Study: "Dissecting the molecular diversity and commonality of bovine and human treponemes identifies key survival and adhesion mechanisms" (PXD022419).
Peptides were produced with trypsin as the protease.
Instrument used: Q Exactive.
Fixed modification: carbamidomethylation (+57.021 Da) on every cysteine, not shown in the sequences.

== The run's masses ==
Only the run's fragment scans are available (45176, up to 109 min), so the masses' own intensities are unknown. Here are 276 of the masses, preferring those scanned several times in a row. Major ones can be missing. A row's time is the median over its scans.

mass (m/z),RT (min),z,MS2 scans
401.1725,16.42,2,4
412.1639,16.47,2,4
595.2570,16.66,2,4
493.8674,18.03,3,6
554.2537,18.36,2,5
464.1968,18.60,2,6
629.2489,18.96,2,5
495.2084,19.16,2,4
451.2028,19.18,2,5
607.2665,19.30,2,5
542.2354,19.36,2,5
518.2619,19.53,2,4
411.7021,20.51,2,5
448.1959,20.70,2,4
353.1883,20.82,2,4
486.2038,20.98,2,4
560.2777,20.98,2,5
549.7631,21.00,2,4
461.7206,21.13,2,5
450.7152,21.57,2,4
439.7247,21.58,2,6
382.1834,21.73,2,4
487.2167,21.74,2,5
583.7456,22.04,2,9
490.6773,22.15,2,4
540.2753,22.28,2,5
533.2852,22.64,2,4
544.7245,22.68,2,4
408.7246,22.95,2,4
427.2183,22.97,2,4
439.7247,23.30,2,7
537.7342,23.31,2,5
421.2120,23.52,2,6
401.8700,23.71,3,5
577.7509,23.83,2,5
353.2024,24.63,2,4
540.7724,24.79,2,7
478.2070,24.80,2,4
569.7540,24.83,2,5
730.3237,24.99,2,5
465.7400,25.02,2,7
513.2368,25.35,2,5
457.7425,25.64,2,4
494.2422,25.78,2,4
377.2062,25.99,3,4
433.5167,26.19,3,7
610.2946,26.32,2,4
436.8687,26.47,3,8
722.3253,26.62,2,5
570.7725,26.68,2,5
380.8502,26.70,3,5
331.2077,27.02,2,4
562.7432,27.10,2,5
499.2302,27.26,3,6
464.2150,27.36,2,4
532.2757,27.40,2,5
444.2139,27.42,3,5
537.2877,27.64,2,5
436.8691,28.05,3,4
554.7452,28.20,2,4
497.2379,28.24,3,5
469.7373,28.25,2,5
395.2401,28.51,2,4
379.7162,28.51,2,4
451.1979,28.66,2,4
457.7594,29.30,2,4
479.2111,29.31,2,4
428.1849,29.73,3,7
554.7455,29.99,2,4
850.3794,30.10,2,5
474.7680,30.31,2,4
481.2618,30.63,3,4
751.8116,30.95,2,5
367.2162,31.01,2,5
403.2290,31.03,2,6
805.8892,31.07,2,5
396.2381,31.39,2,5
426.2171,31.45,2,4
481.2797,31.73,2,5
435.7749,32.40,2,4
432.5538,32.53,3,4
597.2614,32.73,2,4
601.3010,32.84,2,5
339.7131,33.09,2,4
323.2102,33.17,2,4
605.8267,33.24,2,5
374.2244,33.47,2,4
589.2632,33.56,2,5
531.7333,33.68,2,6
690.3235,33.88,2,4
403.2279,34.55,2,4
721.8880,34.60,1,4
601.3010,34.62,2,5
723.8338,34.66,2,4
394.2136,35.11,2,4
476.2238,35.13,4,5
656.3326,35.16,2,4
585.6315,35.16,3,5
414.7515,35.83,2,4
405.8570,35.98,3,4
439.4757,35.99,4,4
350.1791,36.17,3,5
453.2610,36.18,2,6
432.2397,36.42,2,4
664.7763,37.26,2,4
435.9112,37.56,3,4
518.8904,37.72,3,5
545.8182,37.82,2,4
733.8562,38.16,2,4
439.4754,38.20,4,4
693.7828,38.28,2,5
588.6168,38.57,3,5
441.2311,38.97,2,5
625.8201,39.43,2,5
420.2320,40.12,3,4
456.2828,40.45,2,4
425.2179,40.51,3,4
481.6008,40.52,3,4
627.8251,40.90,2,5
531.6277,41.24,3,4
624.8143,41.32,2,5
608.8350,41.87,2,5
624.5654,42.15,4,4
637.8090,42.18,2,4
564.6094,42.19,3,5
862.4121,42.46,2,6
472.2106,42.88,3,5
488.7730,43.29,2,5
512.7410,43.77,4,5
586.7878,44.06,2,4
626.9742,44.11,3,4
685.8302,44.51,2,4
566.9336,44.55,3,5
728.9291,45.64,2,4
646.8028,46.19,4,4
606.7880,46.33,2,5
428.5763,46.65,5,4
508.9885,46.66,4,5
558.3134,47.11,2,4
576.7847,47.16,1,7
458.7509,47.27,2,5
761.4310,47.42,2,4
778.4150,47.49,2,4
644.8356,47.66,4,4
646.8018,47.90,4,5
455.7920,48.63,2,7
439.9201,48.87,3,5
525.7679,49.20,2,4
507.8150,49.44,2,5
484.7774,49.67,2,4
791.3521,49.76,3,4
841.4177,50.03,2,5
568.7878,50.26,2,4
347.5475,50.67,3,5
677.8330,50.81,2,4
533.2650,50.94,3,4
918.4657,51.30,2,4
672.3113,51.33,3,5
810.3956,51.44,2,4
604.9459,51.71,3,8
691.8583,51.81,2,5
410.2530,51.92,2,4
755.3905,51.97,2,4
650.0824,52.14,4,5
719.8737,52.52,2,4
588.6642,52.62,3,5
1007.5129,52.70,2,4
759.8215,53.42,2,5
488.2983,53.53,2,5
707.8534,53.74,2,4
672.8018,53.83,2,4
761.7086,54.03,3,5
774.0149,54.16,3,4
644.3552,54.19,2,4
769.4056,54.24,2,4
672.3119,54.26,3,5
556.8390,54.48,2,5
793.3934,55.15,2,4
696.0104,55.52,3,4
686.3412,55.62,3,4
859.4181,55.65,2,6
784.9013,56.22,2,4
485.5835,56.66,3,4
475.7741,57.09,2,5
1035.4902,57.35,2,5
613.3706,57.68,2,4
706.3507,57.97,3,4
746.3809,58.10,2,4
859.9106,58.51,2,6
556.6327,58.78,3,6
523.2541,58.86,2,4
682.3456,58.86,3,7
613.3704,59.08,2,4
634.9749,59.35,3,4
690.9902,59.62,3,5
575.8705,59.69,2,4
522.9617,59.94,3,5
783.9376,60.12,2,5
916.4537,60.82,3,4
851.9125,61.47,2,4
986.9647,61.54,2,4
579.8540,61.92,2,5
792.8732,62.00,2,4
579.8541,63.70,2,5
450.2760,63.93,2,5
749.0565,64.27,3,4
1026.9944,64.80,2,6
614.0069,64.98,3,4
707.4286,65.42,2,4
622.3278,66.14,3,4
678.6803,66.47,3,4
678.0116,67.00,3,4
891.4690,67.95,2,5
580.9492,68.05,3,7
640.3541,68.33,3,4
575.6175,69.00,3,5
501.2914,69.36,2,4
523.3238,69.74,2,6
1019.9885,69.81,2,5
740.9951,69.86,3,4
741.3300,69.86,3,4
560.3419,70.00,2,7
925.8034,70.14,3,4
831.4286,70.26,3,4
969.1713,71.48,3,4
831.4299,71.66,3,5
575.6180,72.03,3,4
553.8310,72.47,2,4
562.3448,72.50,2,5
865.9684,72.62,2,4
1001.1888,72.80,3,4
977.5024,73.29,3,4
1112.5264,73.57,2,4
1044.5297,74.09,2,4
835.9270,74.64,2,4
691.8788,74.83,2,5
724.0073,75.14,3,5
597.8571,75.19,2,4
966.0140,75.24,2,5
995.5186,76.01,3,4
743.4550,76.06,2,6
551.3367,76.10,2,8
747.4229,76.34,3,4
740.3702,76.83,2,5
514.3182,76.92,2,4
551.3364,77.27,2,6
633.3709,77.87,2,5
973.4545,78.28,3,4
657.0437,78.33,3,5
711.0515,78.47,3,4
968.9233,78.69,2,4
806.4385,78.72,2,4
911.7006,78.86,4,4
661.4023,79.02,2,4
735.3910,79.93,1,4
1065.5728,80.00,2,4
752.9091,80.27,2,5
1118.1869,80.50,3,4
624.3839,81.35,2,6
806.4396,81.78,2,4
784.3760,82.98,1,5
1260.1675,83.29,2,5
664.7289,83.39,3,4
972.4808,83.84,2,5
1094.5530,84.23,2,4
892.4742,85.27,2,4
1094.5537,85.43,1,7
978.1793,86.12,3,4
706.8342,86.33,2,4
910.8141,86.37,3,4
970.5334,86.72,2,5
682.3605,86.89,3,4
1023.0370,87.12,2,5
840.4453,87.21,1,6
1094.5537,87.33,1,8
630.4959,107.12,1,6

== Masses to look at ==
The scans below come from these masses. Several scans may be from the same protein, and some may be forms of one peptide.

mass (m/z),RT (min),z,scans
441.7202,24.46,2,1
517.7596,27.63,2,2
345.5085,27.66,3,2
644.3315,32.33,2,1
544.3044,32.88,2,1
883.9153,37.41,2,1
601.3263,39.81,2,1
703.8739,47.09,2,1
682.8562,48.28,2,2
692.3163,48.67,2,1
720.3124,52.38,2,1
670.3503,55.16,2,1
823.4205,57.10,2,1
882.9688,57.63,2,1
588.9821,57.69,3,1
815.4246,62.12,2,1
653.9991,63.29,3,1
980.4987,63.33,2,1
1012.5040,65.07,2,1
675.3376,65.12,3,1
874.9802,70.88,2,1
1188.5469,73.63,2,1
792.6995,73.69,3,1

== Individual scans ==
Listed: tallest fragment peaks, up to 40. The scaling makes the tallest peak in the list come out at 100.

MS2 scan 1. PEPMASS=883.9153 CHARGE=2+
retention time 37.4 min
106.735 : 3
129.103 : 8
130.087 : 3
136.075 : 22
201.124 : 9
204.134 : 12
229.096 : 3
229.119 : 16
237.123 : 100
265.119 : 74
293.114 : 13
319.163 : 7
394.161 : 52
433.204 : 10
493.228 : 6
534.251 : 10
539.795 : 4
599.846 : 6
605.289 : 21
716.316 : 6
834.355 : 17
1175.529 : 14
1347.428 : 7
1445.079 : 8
Putative IDs:
- TYEVVNNLNDATNDGK, 0.99
Source protein: Methyl-accepting chemotaxis protein (TPE_1170, S5ZU28, Treponema pedis)
What each peak is:
106.735 : 3 "?"
129.103 : 8 "y1-H2O"
130.087 : 3 "y1-NH3"
136.075 : 22 "Y immonium"
201.124 : 9 "int(EV-CO)"
204.134 : 12 "y2"
229.096 : 3 "?"
229.119 : 16 "int(EV)"
237.123 : 100 "a2"
265.119 : 74 "b2"
293.114 : 13 "int(YE)"
319.163 : 7 "y3"
394.161 : 52 "b3"
433.204 : 10 "y4"
493.228 : 6 "b4"
534.251 : 10 "y5"
539.795 : 4 "?"
599.846 : 6 "?"
605.289 : 21 "y6"
716.316 : 6 "?"
834.355 : 17 "y8"
1175.529 : 14 "y11"
1347.428 : 7 "?"
1445.079 : 8 "?"

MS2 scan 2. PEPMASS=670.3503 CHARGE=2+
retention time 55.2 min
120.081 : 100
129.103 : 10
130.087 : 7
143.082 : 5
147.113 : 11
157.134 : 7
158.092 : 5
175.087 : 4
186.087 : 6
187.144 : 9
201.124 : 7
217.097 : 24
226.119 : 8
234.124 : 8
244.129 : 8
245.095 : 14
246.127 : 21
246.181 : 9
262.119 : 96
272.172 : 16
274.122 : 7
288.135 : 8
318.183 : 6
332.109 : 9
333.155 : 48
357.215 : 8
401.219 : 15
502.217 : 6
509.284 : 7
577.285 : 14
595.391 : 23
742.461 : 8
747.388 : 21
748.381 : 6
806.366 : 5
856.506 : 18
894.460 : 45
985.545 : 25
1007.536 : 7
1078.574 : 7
Putative IDs:
- FNAIFGLSDEVK, 0.99
Source protein: Methyl-accepting chemotaxis protein (TPE_1170, S5ZU28, Treponema pedis)
What each peak is:
120.081 : 100 "F immonium"
129.103 : 10 "y1-H2O"
130.087 : 7 "y1-NH3"
143.082 : 5 "?"
147.113 : 11 "y1"
157.134 : 7 "?"
158.092 : 5 "int(NA-CO)"
175.087 : 4 "?"
186.087 : 6 "int(NA)"
187.144 : 9 "?"
201.124 : 7 "int(LS)"
217.097 : 24 "?"
226.119 : 8 "?"
234.124 : 8 "a2"
244.129 : 8 "?"
245.095 : 14 "b2-NH3"
246.127 : 21 "?"
246.181 : 9 "y2"
262.119 : 96 "b2"
272.172 : 16 "?"
274.122 : 7 "?"
288.135 : 8 "?"
318.183 : 6 "int(IFG)"
332.109 : 9 "int(SDE)"
333.155 : 48 "b3"
357.215 : 8 "y3-H2O"
401.219 : 15 "?"
502.217 : 6 "?"
509.284 : 7 "?"
577.285 : 14 "y5"
595.391 : 23 "?"
742.461 : 8 "?"
747.388 : 21 "y7"
748.381 : 6 "?"
806.366 : 5 "?"
856.506 : 18 "?"
894.460 : 45 "y8"
985.545 : 25 "?"
1007.536 : 7 "y9"
1078.574 : 7 "y10"

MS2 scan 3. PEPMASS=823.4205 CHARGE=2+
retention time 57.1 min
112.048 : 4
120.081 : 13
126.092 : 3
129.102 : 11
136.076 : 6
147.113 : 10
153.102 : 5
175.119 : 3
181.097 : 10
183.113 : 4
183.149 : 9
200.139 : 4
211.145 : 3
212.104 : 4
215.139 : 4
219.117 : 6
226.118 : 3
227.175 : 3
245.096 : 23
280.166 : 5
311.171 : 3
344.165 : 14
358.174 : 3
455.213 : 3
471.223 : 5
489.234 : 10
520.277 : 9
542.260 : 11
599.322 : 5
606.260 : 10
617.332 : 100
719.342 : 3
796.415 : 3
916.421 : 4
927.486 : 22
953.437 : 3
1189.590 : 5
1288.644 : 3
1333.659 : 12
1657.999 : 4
Putative IDs:
- IPM(ox)VFDPNVPPFEK, 0.99
Source protein: Methyl-accepting chemotaxis protein (TPE_1170, S5ZU28, Treponema pedis)
What each peak is:
112.048 : 4 "?"
120.081 : 13 "F immonium"
126.092 : 3 "?"
129.102 : 11 "y1-H2O"
136.076 : 6 "?"
147.113 : 10 "y1"
153.102 : 5 "?"
175.119 : 3 "?"
181.097 : 10 "?"
183.113 : 4 "?"
183.149 : 9 "a2"
200.139 : 4 "?"
211.145 : 3 "b2"
212.104 : 4 "int(PN)"
215.139 : 4 "?"
219.117 : 6 "?"
226.118 : 3 "?"
227.175 : 3 "?"
245.096 : 23 "int(PM(ox))"
280.166 : 5 "?"
311.171 : 3 "int(PNV)"
344.165 : 14 "int(PM(ox)V)"
358.174 : 3 "b3"
455.213 : 3 "?"
471.223 : 5 "int(PPFE)"
489.234 : 10 "?"
520.277 : 9 "y4"
542.260 : 11 "?"
599.322 : 5 "y5-H2O"
606.260 : 10 "int(PM(ox)VFD)"
617.332 : 100 "y5"
719.342 : 3 "b6"
796.415 : 3 "?"
916.421 : 4 "?"
927.486 : 22 "y8"
953.437 : 3 "?"
1189.590 : 5 "y10"
1288.644 : 3 "y11"
1333.659 : 12 "?"
1657.999 : 4 "?"

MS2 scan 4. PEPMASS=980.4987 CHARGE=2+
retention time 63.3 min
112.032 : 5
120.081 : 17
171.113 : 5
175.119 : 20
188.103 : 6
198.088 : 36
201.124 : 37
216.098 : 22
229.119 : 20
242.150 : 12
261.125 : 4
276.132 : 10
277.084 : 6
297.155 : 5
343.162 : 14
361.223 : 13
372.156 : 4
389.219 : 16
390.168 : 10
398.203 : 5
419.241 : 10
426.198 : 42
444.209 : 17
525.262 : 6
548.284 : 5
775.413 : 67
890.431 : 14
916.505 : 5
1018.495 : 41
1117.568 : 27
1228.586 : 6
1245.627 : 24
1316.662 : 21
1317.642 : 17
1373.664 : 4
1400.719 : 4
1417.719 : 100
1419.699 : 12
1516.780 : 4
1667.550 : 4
Putative IDs:
- DINTVTAQVQDGAVEMLR, 0.99
Source protein: Methyl-accepting chemotaxis protein (TPE_1170, S5ZU28, Treponema pedis)
What each peak is:
112.032 : 5 "?"
120.081 : 17 "?"
171.113 : 5 "int(AV)"
175.119 : 20 "y1"
188.103 : 6 "int(NT-CO)"
198.088 : 36 "int(NT-H2O)"
201.124 : 37 "a2"
216.098 : 22 "int(NT)"
229.119 : 20 "b2"
242.150 : 12 "?"
261.125 : 4 "?"
276.132 : 10 "?"
277.084 : 6 "?"
297.155 : 5 "?"
343.162 : 14 "b3"
361.223 : 13 "?"
372.156 : 4 "?"
389.219 : 16 "?"
390.168 : 10 "?"
398.203 : 5 "?"
419.241 : 10 "y3"
426.198 : 42 "b4-H2O"
444.209 : 17 "b4"
525.262 : 6 "b5-H2O"
548.284 : 5 "y4"
775.413 : 67 "y7"
890.431 : 14 "?"
916.505 : 5 "?"
1018.495 : 41 "y9"
1117.568 : 27 "y10"
1228.586 : 6 "?"
1245.627 : 24 "y11"
1316.662 : 21 "y12"
1317.642 : 17 "?"
1373.664 : 4 "?"
1400.719 : 4 "?"
1417.719 : 100 "y13"
1419.699 : 12 "?"
1516.780 : 4 "y14"
1667.550 : 4 "?"

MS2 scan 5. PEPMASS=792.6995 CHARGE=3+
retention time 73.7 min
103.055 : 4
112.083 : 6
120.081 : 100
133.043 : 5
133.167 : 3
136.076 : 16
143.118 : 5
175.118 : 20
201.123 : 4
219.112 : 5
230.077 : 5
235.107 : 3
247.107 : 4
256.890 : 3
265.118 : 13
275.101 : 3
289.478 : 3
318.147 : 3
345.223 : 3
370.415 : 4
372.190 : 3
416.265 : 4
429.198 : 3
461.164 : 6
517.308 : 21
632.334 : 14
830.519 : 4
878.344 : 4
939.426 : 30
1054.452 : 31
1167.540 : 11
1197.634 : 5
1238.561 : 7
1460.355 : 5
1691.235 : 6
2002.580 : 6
Putative IDs:
- EYADINDGIFALDFCDTAGIR, 0.99
Source protein: Methyl-accepting chemotaxis protein (TPE_1170, S5ZU28, Treponema pedis)
What each peak is:
103.055 : 4 "?"
112.083 : 6 "?"
120.081 : 100 "F immonium"
133.043 : 5 "C(cam) immonium"
133.167 : 3 "?"
136.076 : 16 "Y immonium"
143.118 : 5 "?"
175.118 : 20 "y1"
201.123 : 4 "?"
219.112 : 5 "int(FA)"
230.077 : 5 "int(ND)"
235.107 : 3 "int(YA)"
247.107 : 4 "?"
256.890 : 3 "?"
265.118 : 13 "a2"
275.101 : 3 "b2-H2O"
289.478 : 3 "?"
318.147 : 3 "?"
345.223 : 3 "y3"
370.415 : 4 "?"
372.190 : 3 "?"
416.265 : 4 "y4"
429.198 : 3 "?"
461.164 : 6 "b4-H2O"
517.308 : 21 "y5"
632.334 : 14 "y6"
830.519 : 4 "?"
878.344 : 4 "b8"
939.426 : 30 "y8"
1054.452 : 31 "y9"
1167.540 : 11 "y10"
1197.634 : 5 "?"
1238.561 : 7 "y11"
1460.355 : 5 "?"
1691.235 : 6 "?"
2002.580 : 6 "?"

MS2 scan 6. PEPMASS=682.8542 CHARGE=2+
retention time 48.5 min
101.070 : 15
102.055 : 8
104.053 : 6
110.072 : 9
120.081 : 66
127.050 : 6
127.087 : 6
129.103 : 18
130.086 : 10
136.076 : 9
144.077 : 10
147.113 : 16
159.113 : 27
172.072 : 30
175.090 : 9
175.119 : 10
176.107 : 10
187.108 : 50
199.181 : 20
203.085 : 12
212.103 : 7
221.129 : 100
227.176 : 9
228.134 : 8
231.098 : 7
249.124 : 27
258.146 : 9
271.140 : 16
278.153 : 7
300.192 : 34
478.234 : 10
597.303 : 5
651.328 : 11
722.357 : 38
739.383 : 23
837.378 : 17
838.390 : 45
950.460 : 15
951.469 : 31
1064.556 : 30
Putative IDs:
- NGVQNIAAFATMK, 0.99
Source protein: Methyl-accepting chemotaxis protein (TPE_1170, S5ZU28, Treponema pedis)
What each peak is:
101.070 : 15 "Q immonium"
102.055 : 8 "?"
104.053 : 6 "M immonium"
110.072 : 9 "?"
120.081 : 66 "F immonium"
127.050 : 6 "?"
127.087 : 6 "?"
129.103 : 18 "y1-H2O"
130.086 : 10 "y1-NH3"
136.076 : 9 "?"
144.077 : 10 "a2"
147.113 : 16 "y1"
159.113 : 27 "?"
172.072 : 30 "b2"
175.090 : 9 "?"
175.119 : 10 "?"
176.107 : 10 "?"
187.108 : 50 "?"
199.181 : 20 "?"
203.085 : 12 "?"
212.103 : 7 "?"
221.129 : 100 "?"
227.176 : 9 "?"
228.134 : 8 "?"
231.098 : 7 "?"
249.124 : 27 "?"
258.146 : 9 "?"
271.140 : 16 "b3"
278.153 : 7 "y2"
300.192 : 34 "?"
478.234 : 10 "?"
597.303 : 5 "y5"
651.328 : 11 "?"
722.357 : 38 "y7-NH3"
739.383 : 23 "y7"
837.378 : 17 "?"
838.390 : 45 "?"
950.460 : 15 "?"
951.469 : 31 "?"
1064.556 : 30 "?"

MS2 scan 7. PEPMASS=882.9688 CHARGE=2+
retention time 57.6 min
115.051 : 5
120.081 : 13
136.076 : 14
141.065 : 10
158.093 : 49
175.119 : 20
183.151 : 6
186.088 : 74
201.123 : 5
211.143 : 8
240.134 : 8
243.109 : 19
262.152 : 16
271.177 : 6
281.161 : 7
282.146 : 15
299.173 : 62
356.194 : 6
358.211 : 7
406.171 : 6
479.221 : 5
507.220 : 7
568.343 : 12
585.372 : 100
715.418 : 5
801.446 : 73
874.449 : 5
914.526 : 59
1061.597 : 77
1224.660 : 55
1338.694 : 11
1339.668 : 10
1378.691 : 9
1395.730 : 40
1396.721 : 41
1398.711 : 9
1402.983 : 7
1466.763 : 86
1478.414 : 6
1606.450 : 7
Putative IDs:
- NALAGNYFISEPIISR, 0.99
Source protein: Methyl-accepting chemotaxis protein (TPE_1170, S5ZU28, Treponema pedis)
What each peak is:
115.051 : 5 "?"
120.081 : 13 "F immonium"
136.076 : 14 "Y immonium"
141.065 : 10 "?"
158.093 : 49 "a2"
175.119 : 20 "y1"
183.151 : 6 "int(PI-CO)"
186.088 : 74 "b2"
201.123 : 5 "int(IS)"
211.143 : 8 "int(PI)"
240.134 : 8 "?"
243.109 : 19 "int(AGN)"
262.152 : 16 "y2"
271.177 : 6 "a3"
281.161 : 7 "b3-H2O"
282.146 : 15 "b3-NH3"
299.173 : 62 "b3"
356.194 : 6 "int(LAGN)"
358.211 : 7 "y3-NH3"
406.171 : 6 "int(AGNY)"
479.221 : 5 "?"
507.220 : 7 "?"
568.343 : 12 "y5-NH3"
585.372 : 100 "y5"
715.418 : 5 "?"
801.446 : 73 "y7"
874.449 : 5 "parent-NH3²⁺"
914.526 : 59 "y8"
1061.597 : 77 "y9"
1224.660 : 55 "y10"
1338.694 : 11 "y11"
1339.668 : 10 "?"
1378.691 : 9 "y12-NH3"
1395.730 : 40 "y12"
1396.721 : 41 "?"
1398.711 : 9 "?"
1402.983 : 7 "?"
1466.763 : 86 "y13"
1478.414 : 6 "?"
1606.450 : 7 "?"

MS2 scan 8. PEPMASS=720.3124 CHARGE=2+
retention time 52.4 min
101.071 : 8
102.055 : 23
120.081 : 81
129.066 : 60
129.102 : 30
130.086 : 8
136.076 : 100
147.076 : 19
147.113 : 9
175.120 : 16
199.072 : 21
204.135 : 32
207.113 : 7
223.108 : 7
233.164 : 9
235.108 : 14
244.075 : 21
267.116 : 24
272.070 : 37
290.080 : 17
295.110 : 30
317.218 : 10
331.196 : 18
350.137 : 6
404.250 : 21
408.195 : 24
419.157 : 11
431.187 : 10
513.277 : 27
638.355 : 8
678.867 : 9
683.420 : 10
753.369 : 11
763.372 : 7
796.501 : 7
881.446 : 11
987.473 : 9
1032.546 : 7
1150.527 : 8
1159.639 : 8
Putative IDs:
- ECYSFDSFSIGK, 0.99
Source protein: Uncharacterized protein (TPE_2434, S6A1U2, Treponema pedis)
What each peak is:
101.071 : 8 "?"
102.055 : 23 "a1"
120.081 : 81 "F immonium"
129.066 : 60 "?"
129.102 : 30 "y1-H2O"
130.086 : 8 "y1-NH3"
136.076 : 100 "Y immonium"
147.076 : 19 "?"
147.113 : 9 "y1"
175.120 : 16 "?"
199.072 : 21 "?"
204.135 : 32 "y2"
207.113 : 7 "int(SF-CO)"
223.108 : 7 "?"
233.164 : 9 "?"
235.108 : 14 "int(SF)"
244.075 : 21 "?"
267.116 : 24 "?"
272.070 : 37 "b2-H2O"
290.080 : 17 "b2"
295.110 : 30 "?"
317.218 : 10 "y3"
331.196 : 18 "?"
350.137 : 6 "int(SFD)"
404.250 : 21 "y4"
408.195 : 24 "?"
419.157 : 11 "?"
431.187 : 10 "?"
513.277 : 27 "?"
638.355 : 8 "y6"
678.867 : 9 "?"
683.420 : 10 "?"
753.369 : 11 "y7"
763.372 : 7 "?"
796.501 : 7 "?"
881.446 : 11 "?"
987.473 : 9 "y9"
1032.546 : 7 "?"
1150.527 : 8 "y10"
1159.639 : 8 "?"

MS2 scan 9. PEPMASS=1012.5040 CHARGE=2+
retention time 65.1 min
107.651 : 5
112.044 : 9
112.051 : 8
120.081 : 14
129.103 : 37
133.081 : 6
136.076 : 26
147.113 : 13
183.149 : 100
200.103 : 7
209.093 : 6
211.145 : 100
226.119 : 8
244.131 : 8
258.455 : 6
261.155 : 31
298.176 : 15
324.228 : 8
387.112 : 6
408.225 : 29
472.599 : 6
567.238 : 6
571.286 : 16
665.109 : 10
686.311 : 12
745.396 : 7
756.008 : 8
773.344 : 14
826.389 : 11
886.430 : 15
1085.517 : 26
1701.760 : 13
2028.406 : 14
Putative IDs:
- LPISGNDEIAQLSDYFNK, 0.99
Source protein: Methyl-accepting chemotaxis protein (TPE_1170, S5ZU28, Treponema pedis)
What each peak is:
107.651 : 5 "?"
112.044 : 9 "?"
112.051 : 8 "?"
120.081 : 14 "F immonium"
129.103 : 37 "y1-H2O"
133.081 : 6 "?"
136.076 : 26 "Y immonium"
147.113 : 13 "y1"
183.149 : 100 "a2"
200.103 : 7 "int(AQ)"
209.093 : 6 "?"
211.145 : 100 "b2"
226.119 : 8 "?"
244.131 : 8 "y2-NH3"
258.455 : 6 "?"
261.155 : 31 "y2"
298.176 : 15 "int(PIS)"
324.228 : 8 "b3"
387.112 : 6 "?"
408.225 : 29 "y3"
472.599 : 6 "?"
567.238 : 6 "?"
571.286 : 16 "y4"
665.109 : 10 "?"
686.311 : 12 "y5"
745.396 : 7 "?"
756.008 : 8 "?"
773.344 : 14 "y6"
826.389 : 11 "b8"
886.430 : 15 "y7"
1085.517 : 26 "y9"
1701.760 : 13 "?"
2028.406 : 14 "?"

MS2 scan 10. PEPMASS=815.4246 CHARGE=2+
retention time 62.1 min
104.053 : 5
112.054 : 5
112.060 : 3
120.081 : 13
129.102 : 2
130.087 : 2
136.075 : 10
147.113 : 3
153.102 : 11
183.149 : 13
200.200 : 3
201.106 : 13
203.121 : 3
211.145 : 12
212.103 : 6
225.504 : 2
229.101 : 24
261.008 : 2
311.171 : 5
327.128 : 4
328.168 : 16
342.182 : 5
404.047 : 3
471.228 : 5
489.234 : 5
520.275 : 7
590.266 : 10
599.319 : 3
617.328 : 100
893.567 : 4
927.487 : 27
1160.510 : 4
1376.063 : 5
Relative to scan 3, the neutral mass is about 15.99 Da lighter. The peaks in common include that scan's b2, y1, y4, y5 and y8. Moved by the same mass: scan 3's b3 to 342.182.
Putative IDs:
- IPMVFDPNVPPFEK, 0.90
Source protein: Methyl-accepting chemotaxis protein (TPE_1170, S5ZU28, Treponema pedis)
What each peak is:
104.053 : 5 "M immonium"
112.054 : 5 "?"
112.060 : 3 "?"
120.081 : 13 "F immonium"
129.102 : 2 "y1-H2O"
130.087 : 2 "y1-NH3"
136.075 : 10 "?"
147.113 : 3 "y1"
153.102 : 11 "?"
183.149 : 13 "a2"
200.200 : 3 "?"
201.106 : 13 "int(PM-CO)"
203.121 : 3 "?"
211.145 : 12 "b2"
212.103 : 6 "int(PN)"
225.504 : 2 "?"
229.101 : 24 "int(PM)"
261.008 : 2 "?"
311.171 : 5 "int(PNV)"
327.128 : 4 "int(DPN)"
328.168 : 16 "int(PMV)"
342.182 : 5 "b3"
404.047 : 3 "?"
471.228 : 5 "?"
489.234 : 5 "?"
520.275 : 7 "y4"
590.266 : 10 "int(PMVFD)"
599.319 : 3 "y5-H2O"
617.328 : 100 "y5"
893.567 : 4 "?"
927.487 : 27 "y8"
1160.510 : 4 "?"
1376.063 : 5 "?"

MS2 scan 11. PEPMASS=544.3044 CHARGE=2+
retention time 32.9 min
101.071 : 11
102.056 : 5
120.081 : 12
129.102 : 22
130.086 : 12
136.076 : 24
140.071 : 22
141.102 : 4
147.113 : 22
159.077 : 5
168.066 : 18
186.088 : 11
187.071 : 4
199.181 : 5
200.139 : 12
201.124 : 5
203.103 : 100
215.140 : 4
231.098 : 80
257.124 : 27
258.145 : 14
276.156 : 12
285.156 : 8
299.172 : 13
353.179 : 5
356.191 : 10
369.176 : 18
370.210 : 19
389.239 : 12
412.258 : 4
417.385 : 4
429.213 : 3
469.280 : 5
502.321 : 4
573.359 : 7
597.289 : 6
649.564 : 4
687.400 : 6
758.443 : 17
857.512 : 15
Putative IDs:
- TEVANALIEK, 0.99
Source protein: Methyl-accepting chemotaxis protein (TPE_1170, S5ZU28, Treponema pedis)
What each peak is:
101.071 : 11 "?"
102.056 : 5 "E immonium"
120.081 : 12 "?"
129.102 : 22 "y1-H2O"
130.086 : 12 "y1-NH3"
136.076 : 24 "?"
140.071 : 22 "?"
141.102 : 4 "?"
147.113 : 22 "y1"
159.077 : 5 "?"
168.066 : 18 "?"
186.088 : 11 "int(AN)"
187.071 : 4 "?"
199.181 : 5 "?"
200.139 : 12 "?"
201.124 : 5 "?"
203.103 : 100 "a2"
215.140 : 4 "?"
231.098 : 80 "b2"
257.124 : 27 "int(ANA)"
258.145 : 14 "y2-H2O"
276.156 : 12 "y2"
285.156 : 8 "int(VAN)"
299.172 : 13 "int(NAL)"
353.179 : 5 "?"
356.191 : 10 "int(VANA)"
369.176 : 18 "?"
370.210 : 19 "int(ANAL)"
389.239 : 12 "y3"
412.258 : 4 "int(NALI)"
417.385 : 4 "?"
429.213 : 3 "?"
469.280 : 5 "?"
502.321 : 4 "y4"
573.359 : 7 "y5"
597.289 : 6 "?"
649.564 : 4 "?"
687.400 : 6 "y6"
758.443 : 17 "y7"
857.512 : 15 "y8"

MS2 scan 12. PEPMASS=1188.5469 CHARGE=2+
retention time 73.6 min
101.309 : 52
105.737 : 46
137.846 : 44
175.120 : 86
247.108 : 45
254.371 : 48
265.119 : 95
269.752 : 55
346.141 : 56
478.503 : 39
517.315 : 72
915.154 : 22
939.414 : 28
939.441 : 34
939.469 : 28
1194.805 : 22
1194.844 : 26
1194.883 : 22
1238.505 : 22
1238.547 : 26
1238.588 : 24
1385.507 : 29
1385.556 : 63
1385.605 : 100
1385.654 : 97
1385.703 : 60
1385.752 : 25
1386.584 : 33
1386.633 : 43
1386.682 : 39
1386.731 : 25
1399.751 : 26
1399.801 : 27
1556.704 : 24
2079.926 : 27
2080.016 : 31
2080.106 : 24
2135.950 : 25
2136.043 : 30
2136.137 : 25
The same neutral mass as scan 5, in a different charge state and at about the same time. Shared peaks include that scan's y1, y5, y8 and y11.
Putative IDs:
- EYADINDGIFALDFCDTAGIR, 0.90
Source protein: Methyl-accepting chemotaxis protein (TPE_1170, S5ZU28, Treponema pedis)
What each peak is:
101.309 : 52 "?"
105.737 : 46 "?"
137.846 : 44 "?"
175.120 : 86 "y1"
247.108 : 45 "?"
254.371 : 48 "?"
265.119 : 95 "a2"
269.752 : 55 "?"
346.141 : 56 "b3-H2O"
478.503 : 39 "?"
517.315 : 72 "y5"
915.154 : 22 "?"
939.414 : 28 "?"
939.441 : 34 "y8"
939.469 : 28 "?"
1194.805 : 22 "?"
1194.844 : 26 "?"
1194.883 : 22 "?"
1238.505 : 22 "?"
1238.547 : 26 "?"
1238.588 : 24 "y11"
1385.507 : 29 "?"
1385.556 : 63 "?"
1385.605 : 100 "?"
1385.654 : 97 "y12"
1385.703 : 60 "?"
1385.752 : 25 "?"
1386.584 : 33 "?"
1386.633 : 43 "?"
1386.682 : 39 "?"
1386.731 : 25 "?"
1399.751 : 26 "?"
1399.801 : 27 "?"
1556.704 : 24 "?"
2079.926 : 27 "?"
2080.016 : 31 "?"
2080.106 : 24 "?"
2135.950 : 25 "?"
2136.043 : 30 "?"
2136.137 : 25 "?"

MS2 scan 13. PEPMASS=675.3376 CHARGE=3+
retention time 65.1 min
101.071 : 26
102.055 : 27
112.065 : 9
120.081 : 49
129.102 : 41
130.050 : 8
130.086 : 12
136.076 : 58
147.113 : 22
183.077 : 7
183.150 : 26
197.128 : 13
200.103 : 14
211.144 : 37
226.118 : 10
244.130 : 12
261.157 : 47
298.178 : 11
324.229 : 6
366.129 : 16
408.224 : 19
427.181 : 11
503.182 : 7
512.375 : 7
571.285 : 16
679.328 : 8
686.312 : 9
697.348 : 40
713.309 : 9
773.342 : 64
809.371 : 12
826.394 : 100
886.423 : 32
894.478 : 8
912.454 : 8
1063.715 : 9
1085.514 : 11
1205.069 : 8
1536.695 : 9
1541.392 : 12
Same neutral mass as scan 9, in a different charge state and at about the same time. Shared peaks include scan 9's y1, y2, y3, y4, y5, y6, y7 and y9.
Putative IDs:
- LPISGNDEIAQLSDYFNK, 0.99
Source protein: Methyl-accepting chemotaxis protein (TPE_1170, S5ZU28, Treponema pedis)
What each peak is:
101.071 : 26 "Q immonium"
102.055 : 27 "E immonium"
112.065 : 9 "?"
120.081 : 49 "F immonium"
129.102 : 41 "y1-H2O"
130.050 : 8 "?"
130.086 : 12 "y1-NH3"
136.076 : 58 "Y immonium"
147.113 : 22 "y1"
183.077 : 7 "?"
183.150 : 26 "a2"
197.128 : 13 "?"
200.103 : 14 "int(AQ)"
211.144 : 37 "b2"
226.118 : 10 "?"
244.130 : 12 "y2-NH3"
261.157 : 47 "y2"
298.178 : 11 "int(PIS)"
324.229 : 6 "b3"
366.129 : 16 "int(SDY)"
408.224 : 19 "y3"
427.181 : 11 "?"
503.182 : 7 "?"
512.375 : 7 "?"
571.285 : 16 "y4"
679.328 : 8 "b7-H2O"
686.312 : 9 "y5"
697.348 : 40 "b7"
713.309 : 9 "?"
773.342 : 64 "y6"
809.371 : 12 "b8-NH3"
826.394 : 100 "b8"
886.423 : 32 "y7"
894.478 : 8 "?"
912.454 : 8 "?"
1063.715 : 9 "?"
1085.514 : 11 "y9"
1205.069 : 8 "?"
1536.695 : 9 "?"
1541.392 : 12 "?"

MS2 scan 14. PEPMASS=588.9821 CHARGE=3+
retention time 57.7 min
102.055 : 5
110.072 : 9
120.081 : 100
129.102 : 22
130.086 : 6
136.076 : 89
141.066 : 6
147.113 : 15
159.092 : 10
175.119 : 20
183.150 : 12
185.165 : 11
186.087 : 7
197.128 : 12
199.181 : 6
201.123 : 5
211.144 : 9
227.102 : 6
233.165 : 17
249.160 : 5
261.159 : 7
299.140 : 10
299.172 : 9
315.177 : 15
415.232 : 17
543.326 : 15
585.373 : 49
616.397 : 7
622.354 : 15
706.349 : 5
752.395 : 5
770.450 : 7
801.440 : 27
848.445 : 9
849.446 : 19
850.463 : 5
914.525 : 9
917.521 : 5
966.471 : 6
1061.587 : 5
The same neutral mass as scan 7, in a different charge state and at about the same time. The peaks in common include scan 7's b2, b3, y1, y5, y7, y8 and y9.
Putative IDs:
- NALAGNYFISEPIISR, 0.90
Source protein: Methyl-accepting chemotaxis protein (TPE_1170, S5ZU28, Treponema pedis)
What each peak is:
102.055 : 5 "E immonium"
110.072 : 9 "?"
120.081 : 100 "F immonium"
129.102 : 22 "?"
130.086 : 6 "?"
136.076 : 89 "Y immonium"
141.066 : 6 "?"
147.113 : 15 "?"
159.092 : 10 "?"
175.119 : 20 "y1"
183.150 : 12 "int(PI-CO)"
185.165 : 11 "?"
186.087 : 7 "b2"
197.128 : 12 "?"
199.181 : 6 "?"
201.123 : 5 "int(IS)"
211.144 : 9 "int(PI)"
227.102 : 6 "int(EP)"
233.165 : 17 "int(FI-CO)"
249.160 : 5 "?"
261.159 : 7 "int(FI)"
299.140 : 10 "?"
299.172 : 9 "b3"
315.177 : 15 "?"
415.232 : 17 "?"
543.326 : 15 "?"
585.373 : 49 "y5"
616.397 : 7 "?"
622.354 : 15 "?"
706.349 : 5 "?"
752.395 : 5 "?"
770.450 : 7 "?"
801.440 : 27 "y7"
848.445 : 9 "?"
849.446 : 19 "?"
850.463 : 5 "?"
914.525 : 9 "y8"
917.521 : 5 "?"
966.471 : 6 "?"
1061.587 : 5 "y9"

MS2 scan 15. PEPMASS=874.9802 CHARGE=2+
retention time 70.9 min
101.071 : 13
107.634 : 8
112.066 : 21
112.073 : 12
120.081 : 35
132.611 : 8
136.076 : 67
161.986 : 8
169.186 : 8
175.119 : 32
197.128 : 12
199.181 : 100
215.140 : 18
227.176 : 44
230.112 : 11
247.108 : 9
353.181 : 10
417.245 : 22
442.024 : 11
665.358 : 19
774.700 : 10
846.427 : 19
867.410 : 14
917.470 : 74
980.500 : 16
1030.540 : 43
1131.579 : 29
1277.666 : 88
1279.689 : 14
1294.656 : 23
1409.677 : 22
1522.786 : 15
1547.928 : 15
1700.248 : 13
Putative IDs:
- LILDYTLASLNDLER, 0.99
Source protein: Uncharacterized protein (TPE_2434, S6A1U2, Treponema pedis)
What each peak is:
101.071 : 13 "?"
107.634 : 8 "?"
112.066 : 21 "?"
112.073 : 12 "?"
120.081 : 35 "?"
132.611 : 8 "?"
136.076 : 67 "Y immonium"
161.986 : 8 "?"
169.186 : 8 "?"
175.119 : 32 "y1"
197.128 : 12 "int(TL-H2O)"
199.181 : 100 "a2"
215.140 : 18 "int(TL)"
227.176 : 44 "b2"
230.112 : 11 "?"
247.108 : 9 "?"
353.181 : 10 "?"
417.245 : 22 "y3"
442.024 : 11 "?"
665.358 : 19 "?"
774.700 : 10 "?"
846.427 : 19 "y7"
867.410 : 14 "?"
917.470 : 74 "y8"
980.500 : 16 "?"
1030.540 : 43 "y9"
1131.579 : 29 "y10"
1277.666 : 88 "?"
1279.689 : 14 "?"
1294.656 : 23 "y11"
1409.677 : 22 "y12"
1522.786 : 15 "y13"
1547.928 : 15 "?"
1700.248 : 13 "?"

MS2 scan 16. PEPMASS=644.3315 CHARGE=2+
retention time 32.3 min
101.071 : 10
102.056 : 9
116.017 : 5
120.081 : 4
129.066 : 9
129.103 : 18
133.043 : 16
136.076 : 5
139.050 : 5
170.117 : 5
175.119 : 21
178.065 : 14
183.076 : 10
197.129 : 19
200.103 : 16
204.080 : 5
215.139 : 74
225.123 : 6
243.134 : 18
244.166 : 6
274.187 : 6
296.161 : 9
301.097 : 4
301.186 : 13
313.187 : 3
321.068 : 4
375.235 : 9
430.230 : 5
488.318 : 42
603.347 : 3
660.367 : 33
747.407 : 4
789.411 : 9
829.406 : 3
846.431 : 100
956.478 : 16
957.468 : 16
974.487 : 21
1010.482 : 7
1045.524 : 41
Putative IDs:
- EIAQGEGDLTVR, 0.99
Source protein: Methyl-accepting chemotaxis protein (TPE_1170, S5ZU28, Treponema pedis)
What each peak is:
101.071 : 10 "Q immonium"
102.056 : 9 "a1"
116.017 : 5 "?"
120.081 : 4 "?"
129.066 : 9 "?"
129.103 : 18 "?"
133.043 : 16 "?"
136.076 : 5 "?"
139.050 : 5 "?"
170.117 : 5 "?"
175.119 : 21 "y1"
178.065 : 14 "?"
183.076 : 10 "?"
197.129 : 19 "?"
200.103 : 16 "int(AQ)"
204.080 : 5 "?"
215.139 : 74 "a2"
225.123 : 6 "b2-H2O"
243.134 : 18 "b2"
244.166 : 6 "?"
274.187 : 6 "y2"
296.161 : 9 "b3-H2O"
301.097 : 4 "?"
301.186 : 13 "?"
313.187 : 3 "int(IAQ)"
321.068 : 4 "?"
375.235 : 9 "y3"
430.230 : 5 "?"
488.318 : 42 "y4"
603.347 : 3 "y5"
660.367 : 33 "y6"
747.407 : 4 "?"
789.411 : 9 "y7"
829.406 : 3 "y8-NH3"
846.431 : 100 "y8"
956.478 : 16 "y9-H2O"
957.468 : 16 "y9-NH3"
974.487 : 21 "y9"
1010.482 : 7 "?"
1045.524 : 41 "y10"

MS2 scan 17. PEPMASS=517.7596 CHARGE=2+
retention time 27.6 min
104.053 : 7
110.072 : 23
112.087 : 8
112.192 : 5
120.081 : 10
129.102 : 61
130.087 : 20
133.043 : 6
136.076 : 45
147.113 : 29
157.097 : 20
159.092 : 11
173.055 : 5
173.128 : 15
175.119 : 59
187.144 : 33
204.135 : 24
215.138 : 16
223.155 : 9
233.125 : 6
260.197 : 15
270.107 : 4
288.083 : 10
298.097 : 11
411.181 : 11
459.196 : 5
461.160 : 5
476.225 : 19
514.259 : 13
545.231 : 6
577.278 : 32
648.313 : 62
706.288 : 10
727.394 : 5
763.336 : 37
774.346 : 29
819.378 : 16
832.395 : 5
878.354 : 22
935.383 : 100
Putative IDs:
- SGYCHIIGK, 0.90
Source protein: Methyl-accepting chemotaxis protein (TPE_1170, S5ZU28, Treponema pedis)
What each peak is:
104.053 : 7 "?"
110.072 : 23 "H immonium"
112.087 : 8 "?"
112.192 : 5 "?"
120.081 : 10 "?"
129.102 : 61 "y1-H2O"
130.087 : 20 "y1-NH3"
133.043 : 6 "C(cam) immonium"
136.076 : 45 "Y immonium"
147.113 : 29 "y1"
157.097 : 20 "?"
159.092 : 11 "?"
173.055 : 5 "?"
173.128 : 15 "?"
175.119 : 59 "?"
187.144 : 33 "?"
204.135 : 24 "y2"
215.138 : 16 "?"
223.155 : 9 "?"
233.125 : 6 "?"
260.197 : 15 "?"
270.107 : 4 "?"
288.083 : 10 "?"
298.097 : 11 "?"
411.181 : 11 "?"
459.196 : 5 "?"
461.160 : 5 "?"
476.225 : 19 "?"
514.259 : 13 "?"
545.231 : 6 "?"
577.278 : 32 "?"
648.313 : 62 "?"
706.288 : 10 "?"
727.394 : 5 "y6"
763.336 : 37 "?"
774.346 : 29 "?"
819.378 : 16 "?"
832.395 : 5 "?"
878.354 : 22 "?"
935.383 : 100 "?"
Another precursor seems to contribute: VGDDATWDR/2 at m/z 517.73, with b2 157.097, y1 175.119, y3 476.225, y5 648.313, y6 763.336, y8 935.383

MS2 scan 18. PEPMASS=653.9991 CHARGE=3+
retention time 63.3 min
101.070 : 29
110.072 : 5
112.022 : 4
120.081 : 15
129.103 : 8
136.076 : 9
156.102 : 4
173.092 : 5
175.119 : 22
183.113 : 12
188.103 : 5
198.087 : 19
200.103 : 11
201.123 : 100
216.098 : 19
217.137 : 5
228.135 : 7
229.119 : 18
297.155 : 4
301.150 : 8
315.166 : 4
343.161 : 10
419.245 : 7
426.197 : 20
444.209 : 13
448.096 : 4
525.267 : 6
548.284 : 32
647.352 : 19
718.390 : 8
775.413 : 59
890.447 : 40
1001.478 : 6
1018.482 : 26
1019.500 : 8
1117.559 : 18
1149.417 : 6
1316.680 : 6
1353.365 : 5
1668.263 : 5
The same neutral mass as scan 4, at another charge and at about the same time. Recurring here: that scan's b4, y1, y3, y4, y7, y9, y10 and y12.
Putative IDs:
- DINTVTAQVQDGAVEMLR, 0.99
Source protein: Methyl-accepting chemotaxis protein (TPE_1170, S5ZU28, Treponema pedis)
What each peak is:
101.070 : 29 "Q immonium"
110.072 : 5 "?"
112.022 : 4 "?"
120.081 : 15 "?"
129.103 : 8 "?"
136.076 : 9 "?"
156.102 : 4 "?"
173.092 : 5 "int(TA)"
175.119 : 22 "y1"
183.113 : 12 "?"
188.103 : 5 "int(NT-CO)"
198.087 : 19 "int(NT-H2O)"
200.103 : 11 "int(AQ)"
201.123 : 100 "a2"
216.098 : 19 "int(NT)"
217.137 : 5 "?"
228.135 : 7 "int(IN)"
229.119 : 18 "b2"
297.155 : 4 "?"
301.150 : 8 "int(TAQ)"
315.166 : 4 "a3"
343.161 : 10 "b3"
419.245 : 7 "y3"
426.197 : 20 "b4-H2O"
444.209 : 13 "b4"
448.096 : 4 "?"
525.267 : 6 "b5-H2O"
548.284 : 32 "y4"
647.352 : 19 "y5"
718.390 : 8 "y6"
775.413 : 59 "y7"
890.447 : 40 "y8"
1001.478 : 6 "y9-NH3"
1018.482 : 26 "y9"
1019.500 : 8 "?"
1117.559 : 18 "y10"
1149.417 : 6 "?"
1316.680 : 6 "y12"
1353.365 : 5 "?"
1668.263 : 5 "?"

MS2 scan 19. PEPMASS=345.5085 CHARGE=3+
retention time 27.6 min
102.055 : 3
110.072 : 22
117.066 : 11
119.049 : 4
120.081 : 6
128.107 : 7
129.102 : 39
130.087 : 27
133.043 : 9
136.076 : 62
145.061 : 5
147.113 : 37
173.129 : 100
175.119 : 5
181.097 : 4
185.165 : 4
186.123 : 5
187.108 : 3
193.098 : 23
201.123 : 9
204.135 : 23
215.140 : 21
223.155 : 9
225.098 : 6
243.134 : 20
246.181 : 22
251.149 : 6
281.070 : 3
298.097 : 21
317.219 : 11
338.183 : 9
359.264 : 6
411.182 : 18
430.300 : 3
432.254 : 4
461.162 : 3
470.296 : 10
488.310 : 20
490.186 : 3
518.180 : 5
Putative IDs:
- SGYCHIIGK, 0.99
Source protein: Methyl-accepting chemotaxis protein (TPE_1170, S5ZU28, Treponema pedis)
What each peak is:
102.055 : 3 "?"
110.072 : 22 "H immonium"
117.066 : 11 "a2"
119.049 : 4 "?"
120.081 : 6 "?"
128.107 : 7 "?"
129.102 : 39 "y1-H2O"
130.087 : 27 "y1-NH3"
133.043 : 9 "C(cam) immonium"
136.076 : 62 "Y immonium"
145.061 : 5 "b2"
147.113 : 37 "y1"
173.129 : 100 "?"
175.119 : 5 "?"
181.097 : 4 "?"
185.165 : 4 "?"
186.123 : 5 "y2-H2O"
187.108 : 3 "y2-NH3"
193.098 : 23 "?"
201.123 : 9 "?"
204.135 : 23 "y2"
215.140 : 21 "?"
223.155 : 9 "?"
225.098 : 6 "?"
243.134 : 20 "y6³⁺"
246.181 : 22 "?"
251.149 : 6 "?"
281.070 : 3 "?"
298.097 : 21 "?"
317.219 : 11 "y3"
338.183 : 9 "?"
359.264 : 6 "?"
411.182 : 18 "int(CHI)"
430.300 : 3 "y4"
432.254 : 4 "?"
461.162 : 3 "int(YCH)"
470.296 : 10 "?"
488.310 : 20 "?"
490.186 : 3 "?"
518.180 : 5 "int(GYCH)"

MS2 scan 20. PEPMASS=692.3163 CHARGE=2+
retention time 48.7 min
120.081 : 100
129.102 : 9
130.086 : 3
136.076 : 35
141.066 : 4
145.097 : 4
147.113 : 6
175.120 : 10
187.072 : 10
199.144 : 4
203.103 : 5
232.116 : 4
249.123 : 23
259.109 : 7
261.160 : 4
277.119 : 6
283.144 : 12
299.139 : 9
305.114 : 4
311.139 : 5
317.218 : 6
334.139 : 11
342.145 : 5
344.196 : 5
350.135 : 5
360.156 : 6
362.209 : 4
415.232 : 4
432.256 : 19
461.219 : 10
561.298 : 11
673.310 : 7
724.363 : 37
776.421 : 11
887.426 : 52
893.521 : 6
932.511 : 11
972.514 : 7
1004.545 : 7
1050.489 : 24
Putative IDs:
- ADFYYYEGLSR, 0.99
Source protein: Methyl-accepting chemotaxis protein (TPE_1170, S5ZU28, Treponema pedis)
What each peak is:
120.081 : 100 "F immonium"
129.102 : 9 "?"
130.086 : 3 "?"
136.076 : 35 "Y immonium"
141.066 : 4 "?"
145.097 : 4 "?"
147.113 : 6 "?"
175.120 : 10 "y1"
187.072 : 10 "b2"
199.144 : 4 "?"
203.103 : 5 "?"
232.116 : 4 "?"
249.123 : 23 "?"
259.109 : 7 "?"
261.160 : 4 "?"
277.119 : 6 "?"
283.144 : 12 "int(FY-CO)"
299.139 : 9 "?"
305.114 : 4 "?"
311.139 : 5 "int(FY)"
317.218 : 6 "?"
334.139 : 11 "b3"
342.145 : 5 "?"
344.196 : 5 "?"
350.135 : 5 "int(YEG)"
360.156 : 6 "?"
362.209 : 4 "?"
415.232 : 4 "y4-NH3"
432.256 : 19 "y4"
461.219 : 10 "?"
561.298 : 11 "y5"
673.310 : 7 "?"
724.363 : 37 "y6"
776.421 : 11 "?"
887.426 : 52 "y7"
893.521 : 6 "?"
932.511 : 11 "?"
972.514 : 7 "?"
1004.545 : 7 "?"
1050.489 : 24 "y8"

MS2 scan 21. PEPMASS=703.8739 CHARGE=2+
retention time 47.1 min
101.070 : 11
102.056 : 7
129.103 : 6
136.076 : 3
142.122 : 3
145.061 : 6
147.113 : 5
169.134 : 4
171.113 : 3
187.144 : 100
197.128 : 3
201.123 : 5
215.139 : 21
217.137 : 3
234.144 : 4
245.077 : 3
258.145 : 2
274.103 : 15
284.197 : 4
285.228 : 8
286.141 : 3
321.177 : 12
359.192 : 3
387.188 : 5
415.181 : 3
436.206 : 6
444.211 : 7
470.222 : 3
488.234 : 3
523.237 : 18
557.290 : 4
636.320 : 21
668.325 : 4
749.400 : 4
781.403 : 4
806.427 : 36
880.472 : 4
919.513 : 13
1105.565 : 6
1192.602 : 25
Putative IDs:
- TLSGEIGILSDSSK, 0.99
Source protein: Methyl-accepting chemotaxis protein (TPE_1170, S5ZU28, Treponema pedis)
What each peak is:
101.070 : 11 "?"
102.056 : 7 "E immonium"
129.103 : 6 "y1-H2O"
136.076 : 3 "?"
142.122 : 3 "?"
145.061 : 6 "int(SG)"
147.113 : 5 "y1"
169.134 : 4 "?"
171.113 : 3 "?"
187.144 : 100 "a2"
197.128 : 3 "b2-H2O"
201.123 : 5 "int(LS)"
215.139 : 21 "b2"
217.137 : 3 "?"
234.144 : 4 "y2"
245.077 : 3 "?"
258.145 : 2 "int(LSG)"
274.103 : 15 "int(SGE)"
284.197 : 4 "int(IGI)"
285.228 : 8 "?"
286.141 : 3 "?"
321.177 : 12 "y3"
359.192 : 3 "b4"
387.188 : 5 "int(LSGE)"
415.181 : 3 "?"
436.206 : 6 "y4"
444.211 : 7 "?"
470.222 : 3 "b5-H2O"
488.234 : 3 "b5"
523.237 : 18 "y5"
557.290 : 4 "?"
636.320 : 21 "y6"
668.325 : 4 "?"
749.400 : 4 "y7"
781.403 : 4 "?"
806.427 : 36 "y8"
880.472 : 4 "?"
919.513 : 13 "y9"
1105.565 : 6 "y11"
1192.602 : 25 "y12"
Another precursor seems to contribute: IGDEIVITAYGEK/2 at m/z 704.37, with b2 171.113, b3 286.141, b4 415.181, y6 668.325, y8 880.472

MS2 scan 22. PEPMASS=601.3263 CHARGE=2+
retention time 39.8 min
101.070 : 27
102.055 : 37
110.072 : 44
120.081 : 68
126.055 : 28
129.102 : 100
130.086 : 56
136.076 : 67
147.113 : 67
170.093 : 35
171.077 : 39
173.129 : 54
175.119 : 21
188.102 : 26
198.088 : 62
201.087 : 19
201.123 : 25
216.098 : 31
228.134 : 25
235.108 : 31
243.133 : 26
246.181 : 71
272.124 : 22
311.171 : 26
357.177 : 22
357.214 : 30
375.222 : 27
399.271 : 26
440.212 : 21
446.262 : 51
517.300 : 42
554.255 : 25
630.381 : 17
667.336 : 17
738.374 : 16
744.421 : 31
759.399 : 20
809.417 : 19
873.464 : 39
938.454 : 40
Putative IDs:
- QSIENLAAEVK, 0.99
Source protein: Methyl-accepting chemotaxis protein (TPE_1170, S5ZU28, Treponema pedis)
What each peak is:
101.070 : 27 "a1"
102.055 : 37 "E immonium"
110.072 : 44 "?"
120.081 : 68 "?"
126.055 : 28 "?"
129.102 : 100 "y1-H2O"
130.086 : 56 "y1-NH3"
136.076 : 67 "?"
147.113 : 67 "y1"
170.093 : 35 "?"
171.077 : 39 "?"
173.129 : 54 "int(SI-CO)"
175.119 : 21 "?"
188.102 : 26 "a2"
198.088 : 62 "b2-H2O"
201.087 : 19 "int(AE)"
201.123 : 25 "int(SI)"
216.098 : 31 "b2"
228.134 : 25 "int(NL)"
235.108 : 31 "?"
243.133 : 26 "int(IE)"
246.181 : 71 "y2"
272.124 : 22 "int(AAE)"
311.171 : 26 "b3-H2O"
357.177 : 22 "int(IEN)"
357.214 : 30 "y3-H2O"
375.222 : 27 "y3"
399.271 : 26 "?"
440.212 : 21 "b4-H2O"
446.262 : 51 "y4"
517.300 : 42 "y5"
554.255 : 25 "b5-H2O"
630.381 : 17 "y6"
667.336 : 17 "b6-H2O"
738.374 : 16 "b7-H2O"
744.421 : 31 "y7"
759.399 : 20 "?"
809.417 : 19 "b8-H2O"
873.464 : 39 "y8"
938.454 : 40 "b9-H2O"

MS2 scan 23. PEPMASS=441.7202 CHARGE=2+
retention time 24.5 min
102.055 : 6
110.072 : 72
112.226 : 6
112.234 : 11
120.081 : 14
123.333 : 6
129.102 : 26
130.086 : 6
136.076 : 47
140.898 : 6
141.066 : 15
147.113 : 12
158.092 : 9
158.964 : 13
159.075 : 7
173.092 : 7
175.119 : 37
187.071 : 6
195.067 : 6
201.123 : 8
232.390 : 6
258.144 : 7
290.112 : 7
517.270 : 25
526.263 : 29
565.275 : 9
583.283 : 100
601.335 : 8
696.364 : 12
Putative IDs:
- ADIGSYTR, 0.98
Source protein: Methyl-accepting chemotaxis protein (TPE_1170, S5ZU28, Treponema pedis)
What each peak is:
102.055 : 6 "?"
110.072 : 72 "?"
112.226 : 6 "?"
112.234 : 11 "?"
120.081 : 14 "?"
123.333 : 6 "?"
129.102 : 26 "?"
130.086 : 6 "?"
136.076 : 47 "Y immonium"
140.898 : 6 "?"
141.066 : 15 "?"
147.113 : 12 "?"
158.092 : 9 "y1-NH3"
158.964 : 13 "?"
159.075 : 7 "a2"
173.092 : 7 "?"
175.119 : 37 "y1"
187.071 : 6 "b2"
195.067 : 6 "?"
201.123 : 8 "?"
232.390 : 6 "?"
258.144 : 7 "int(IGS)"
290.112 : 7 "?"
517.270 : 25 "?"
526.263 : 29 "y4"
565.275 : 9 "y5-H2O"
583.283 : 100 "y5"
601.335 : 8 "?"
696.364 : 12 "y6"

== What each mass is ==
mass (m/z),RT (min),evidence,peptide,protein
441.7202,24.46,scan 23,ADIGSYTR,Methyl-accepting chemotaxis protein (S5ZU28)
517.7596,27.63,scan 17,SGYCHIIGK,Methyl-accepting chemotaxis protein (S5ZU28)
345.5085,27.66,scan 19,SGYCHIIGK,Methyl-accepting chemotaxis protein (S5ZU28)
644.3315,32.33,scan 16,EIAQGEGDLTVR,Methyl-accepting chemotaxis protein (S5ZU28)
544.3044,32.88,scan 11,TEVANALIEK,Methyl-accepting chemotaxis protein (S5ZU28)
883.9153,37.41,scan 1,TYEVVNNLNDATNDGK,Methyl-accepting chemotaxis protein (S5ZU28)
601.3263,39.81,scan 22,QSIENLAAEVK,Methyl-accepting chemotaxis protein (S5ZU28)
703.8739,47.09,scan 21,TLSGEIGILSDSSK,Methyl-accepting chemotaxis protein (S5ZU28)
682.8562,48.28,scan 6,NGVQNIAAFATMK,Methyl-accepting chemotaxis protein (S5ZU28)
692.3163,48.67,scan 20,ADFYYYEGLSR,Methyl-accepting chemotaxis protein (S5ZU28)
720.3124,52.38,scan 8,ECYSFDSFSIGK,Uncharacterized protein (S6A1U2)
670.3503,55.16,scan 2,FNAIFGLSDEVK,Methyl-accepting chemotaxis protein (S5ZU28)
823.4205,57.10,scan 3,IPM(ox)VFDPNVPPFEK,Methyl-accepting chemotaxis protein (S5ZU28)
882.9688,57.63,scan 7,NALAGNYFISEPIISR,Methyl-accepting chemotaxis protein (S5ZU28)
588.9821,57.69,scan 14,NALAGNYFISEPIISR,Methyl-accepting chemotaxis protein (S5ZU28)
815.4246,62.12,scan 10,IPMVFDPNVPPFEK,Methyl-accepting chemotaxis protein (S5ZU28)
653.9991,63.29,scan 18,DINTVTAQVQDGAVEMLR,Methyl-accepting chemotaxis protein (S5ZU28)
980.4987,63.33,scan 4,DINTVTAQVQDGAVEMLR,Methyl-accepting chemotaxis protein (S5ZU28)
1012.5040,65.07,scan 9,LPISGNDEIAQLSDYFNK,Methyl-accepting chemotaxis protein (S5ZU28)
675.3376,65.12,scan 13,LPISGNDEIAQLSDYFNK,Methyl-accepting chemotaxis protein (S5ZU28)
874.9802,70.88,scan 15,LILDYTLASLNDLER,Uncharacterized protein (S6A1U2)
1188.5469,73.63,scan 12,EYADINDGIFALDFCDTAGIR,Methyl-accepting chemotaxis protein (S5ZU28)
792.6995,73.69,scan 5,EYADINDGIFALDFCDTAGIR,Methyl-accepting chemotaxis protein (S5ZU28)

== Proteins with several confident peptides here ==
- Scans 1, 2, 3, 4, 5, 6, 7, 9, 10, 11, 12, 13, 14, 16, 17, 18, 19, 20, 21, 22 and 23: 15 peptides of Methyl-accepting chemotaxis protein (TPE_1170, S5ZU28, Treponema pedis). These scans cover residues 24-33, 47-71, 77-97, 115-130, 175-183, 228-248, 308-337, 447-462, 544-557, 563-574, 600-617 and 666-676 of its 680 residues.
- Scans 8 and 15: 2 peptides of Uncharacterized protein (TPE_2434, S6A1U2, Treponema pedis). These scans cover residues 32-46 and 155-166 of its 286 residues.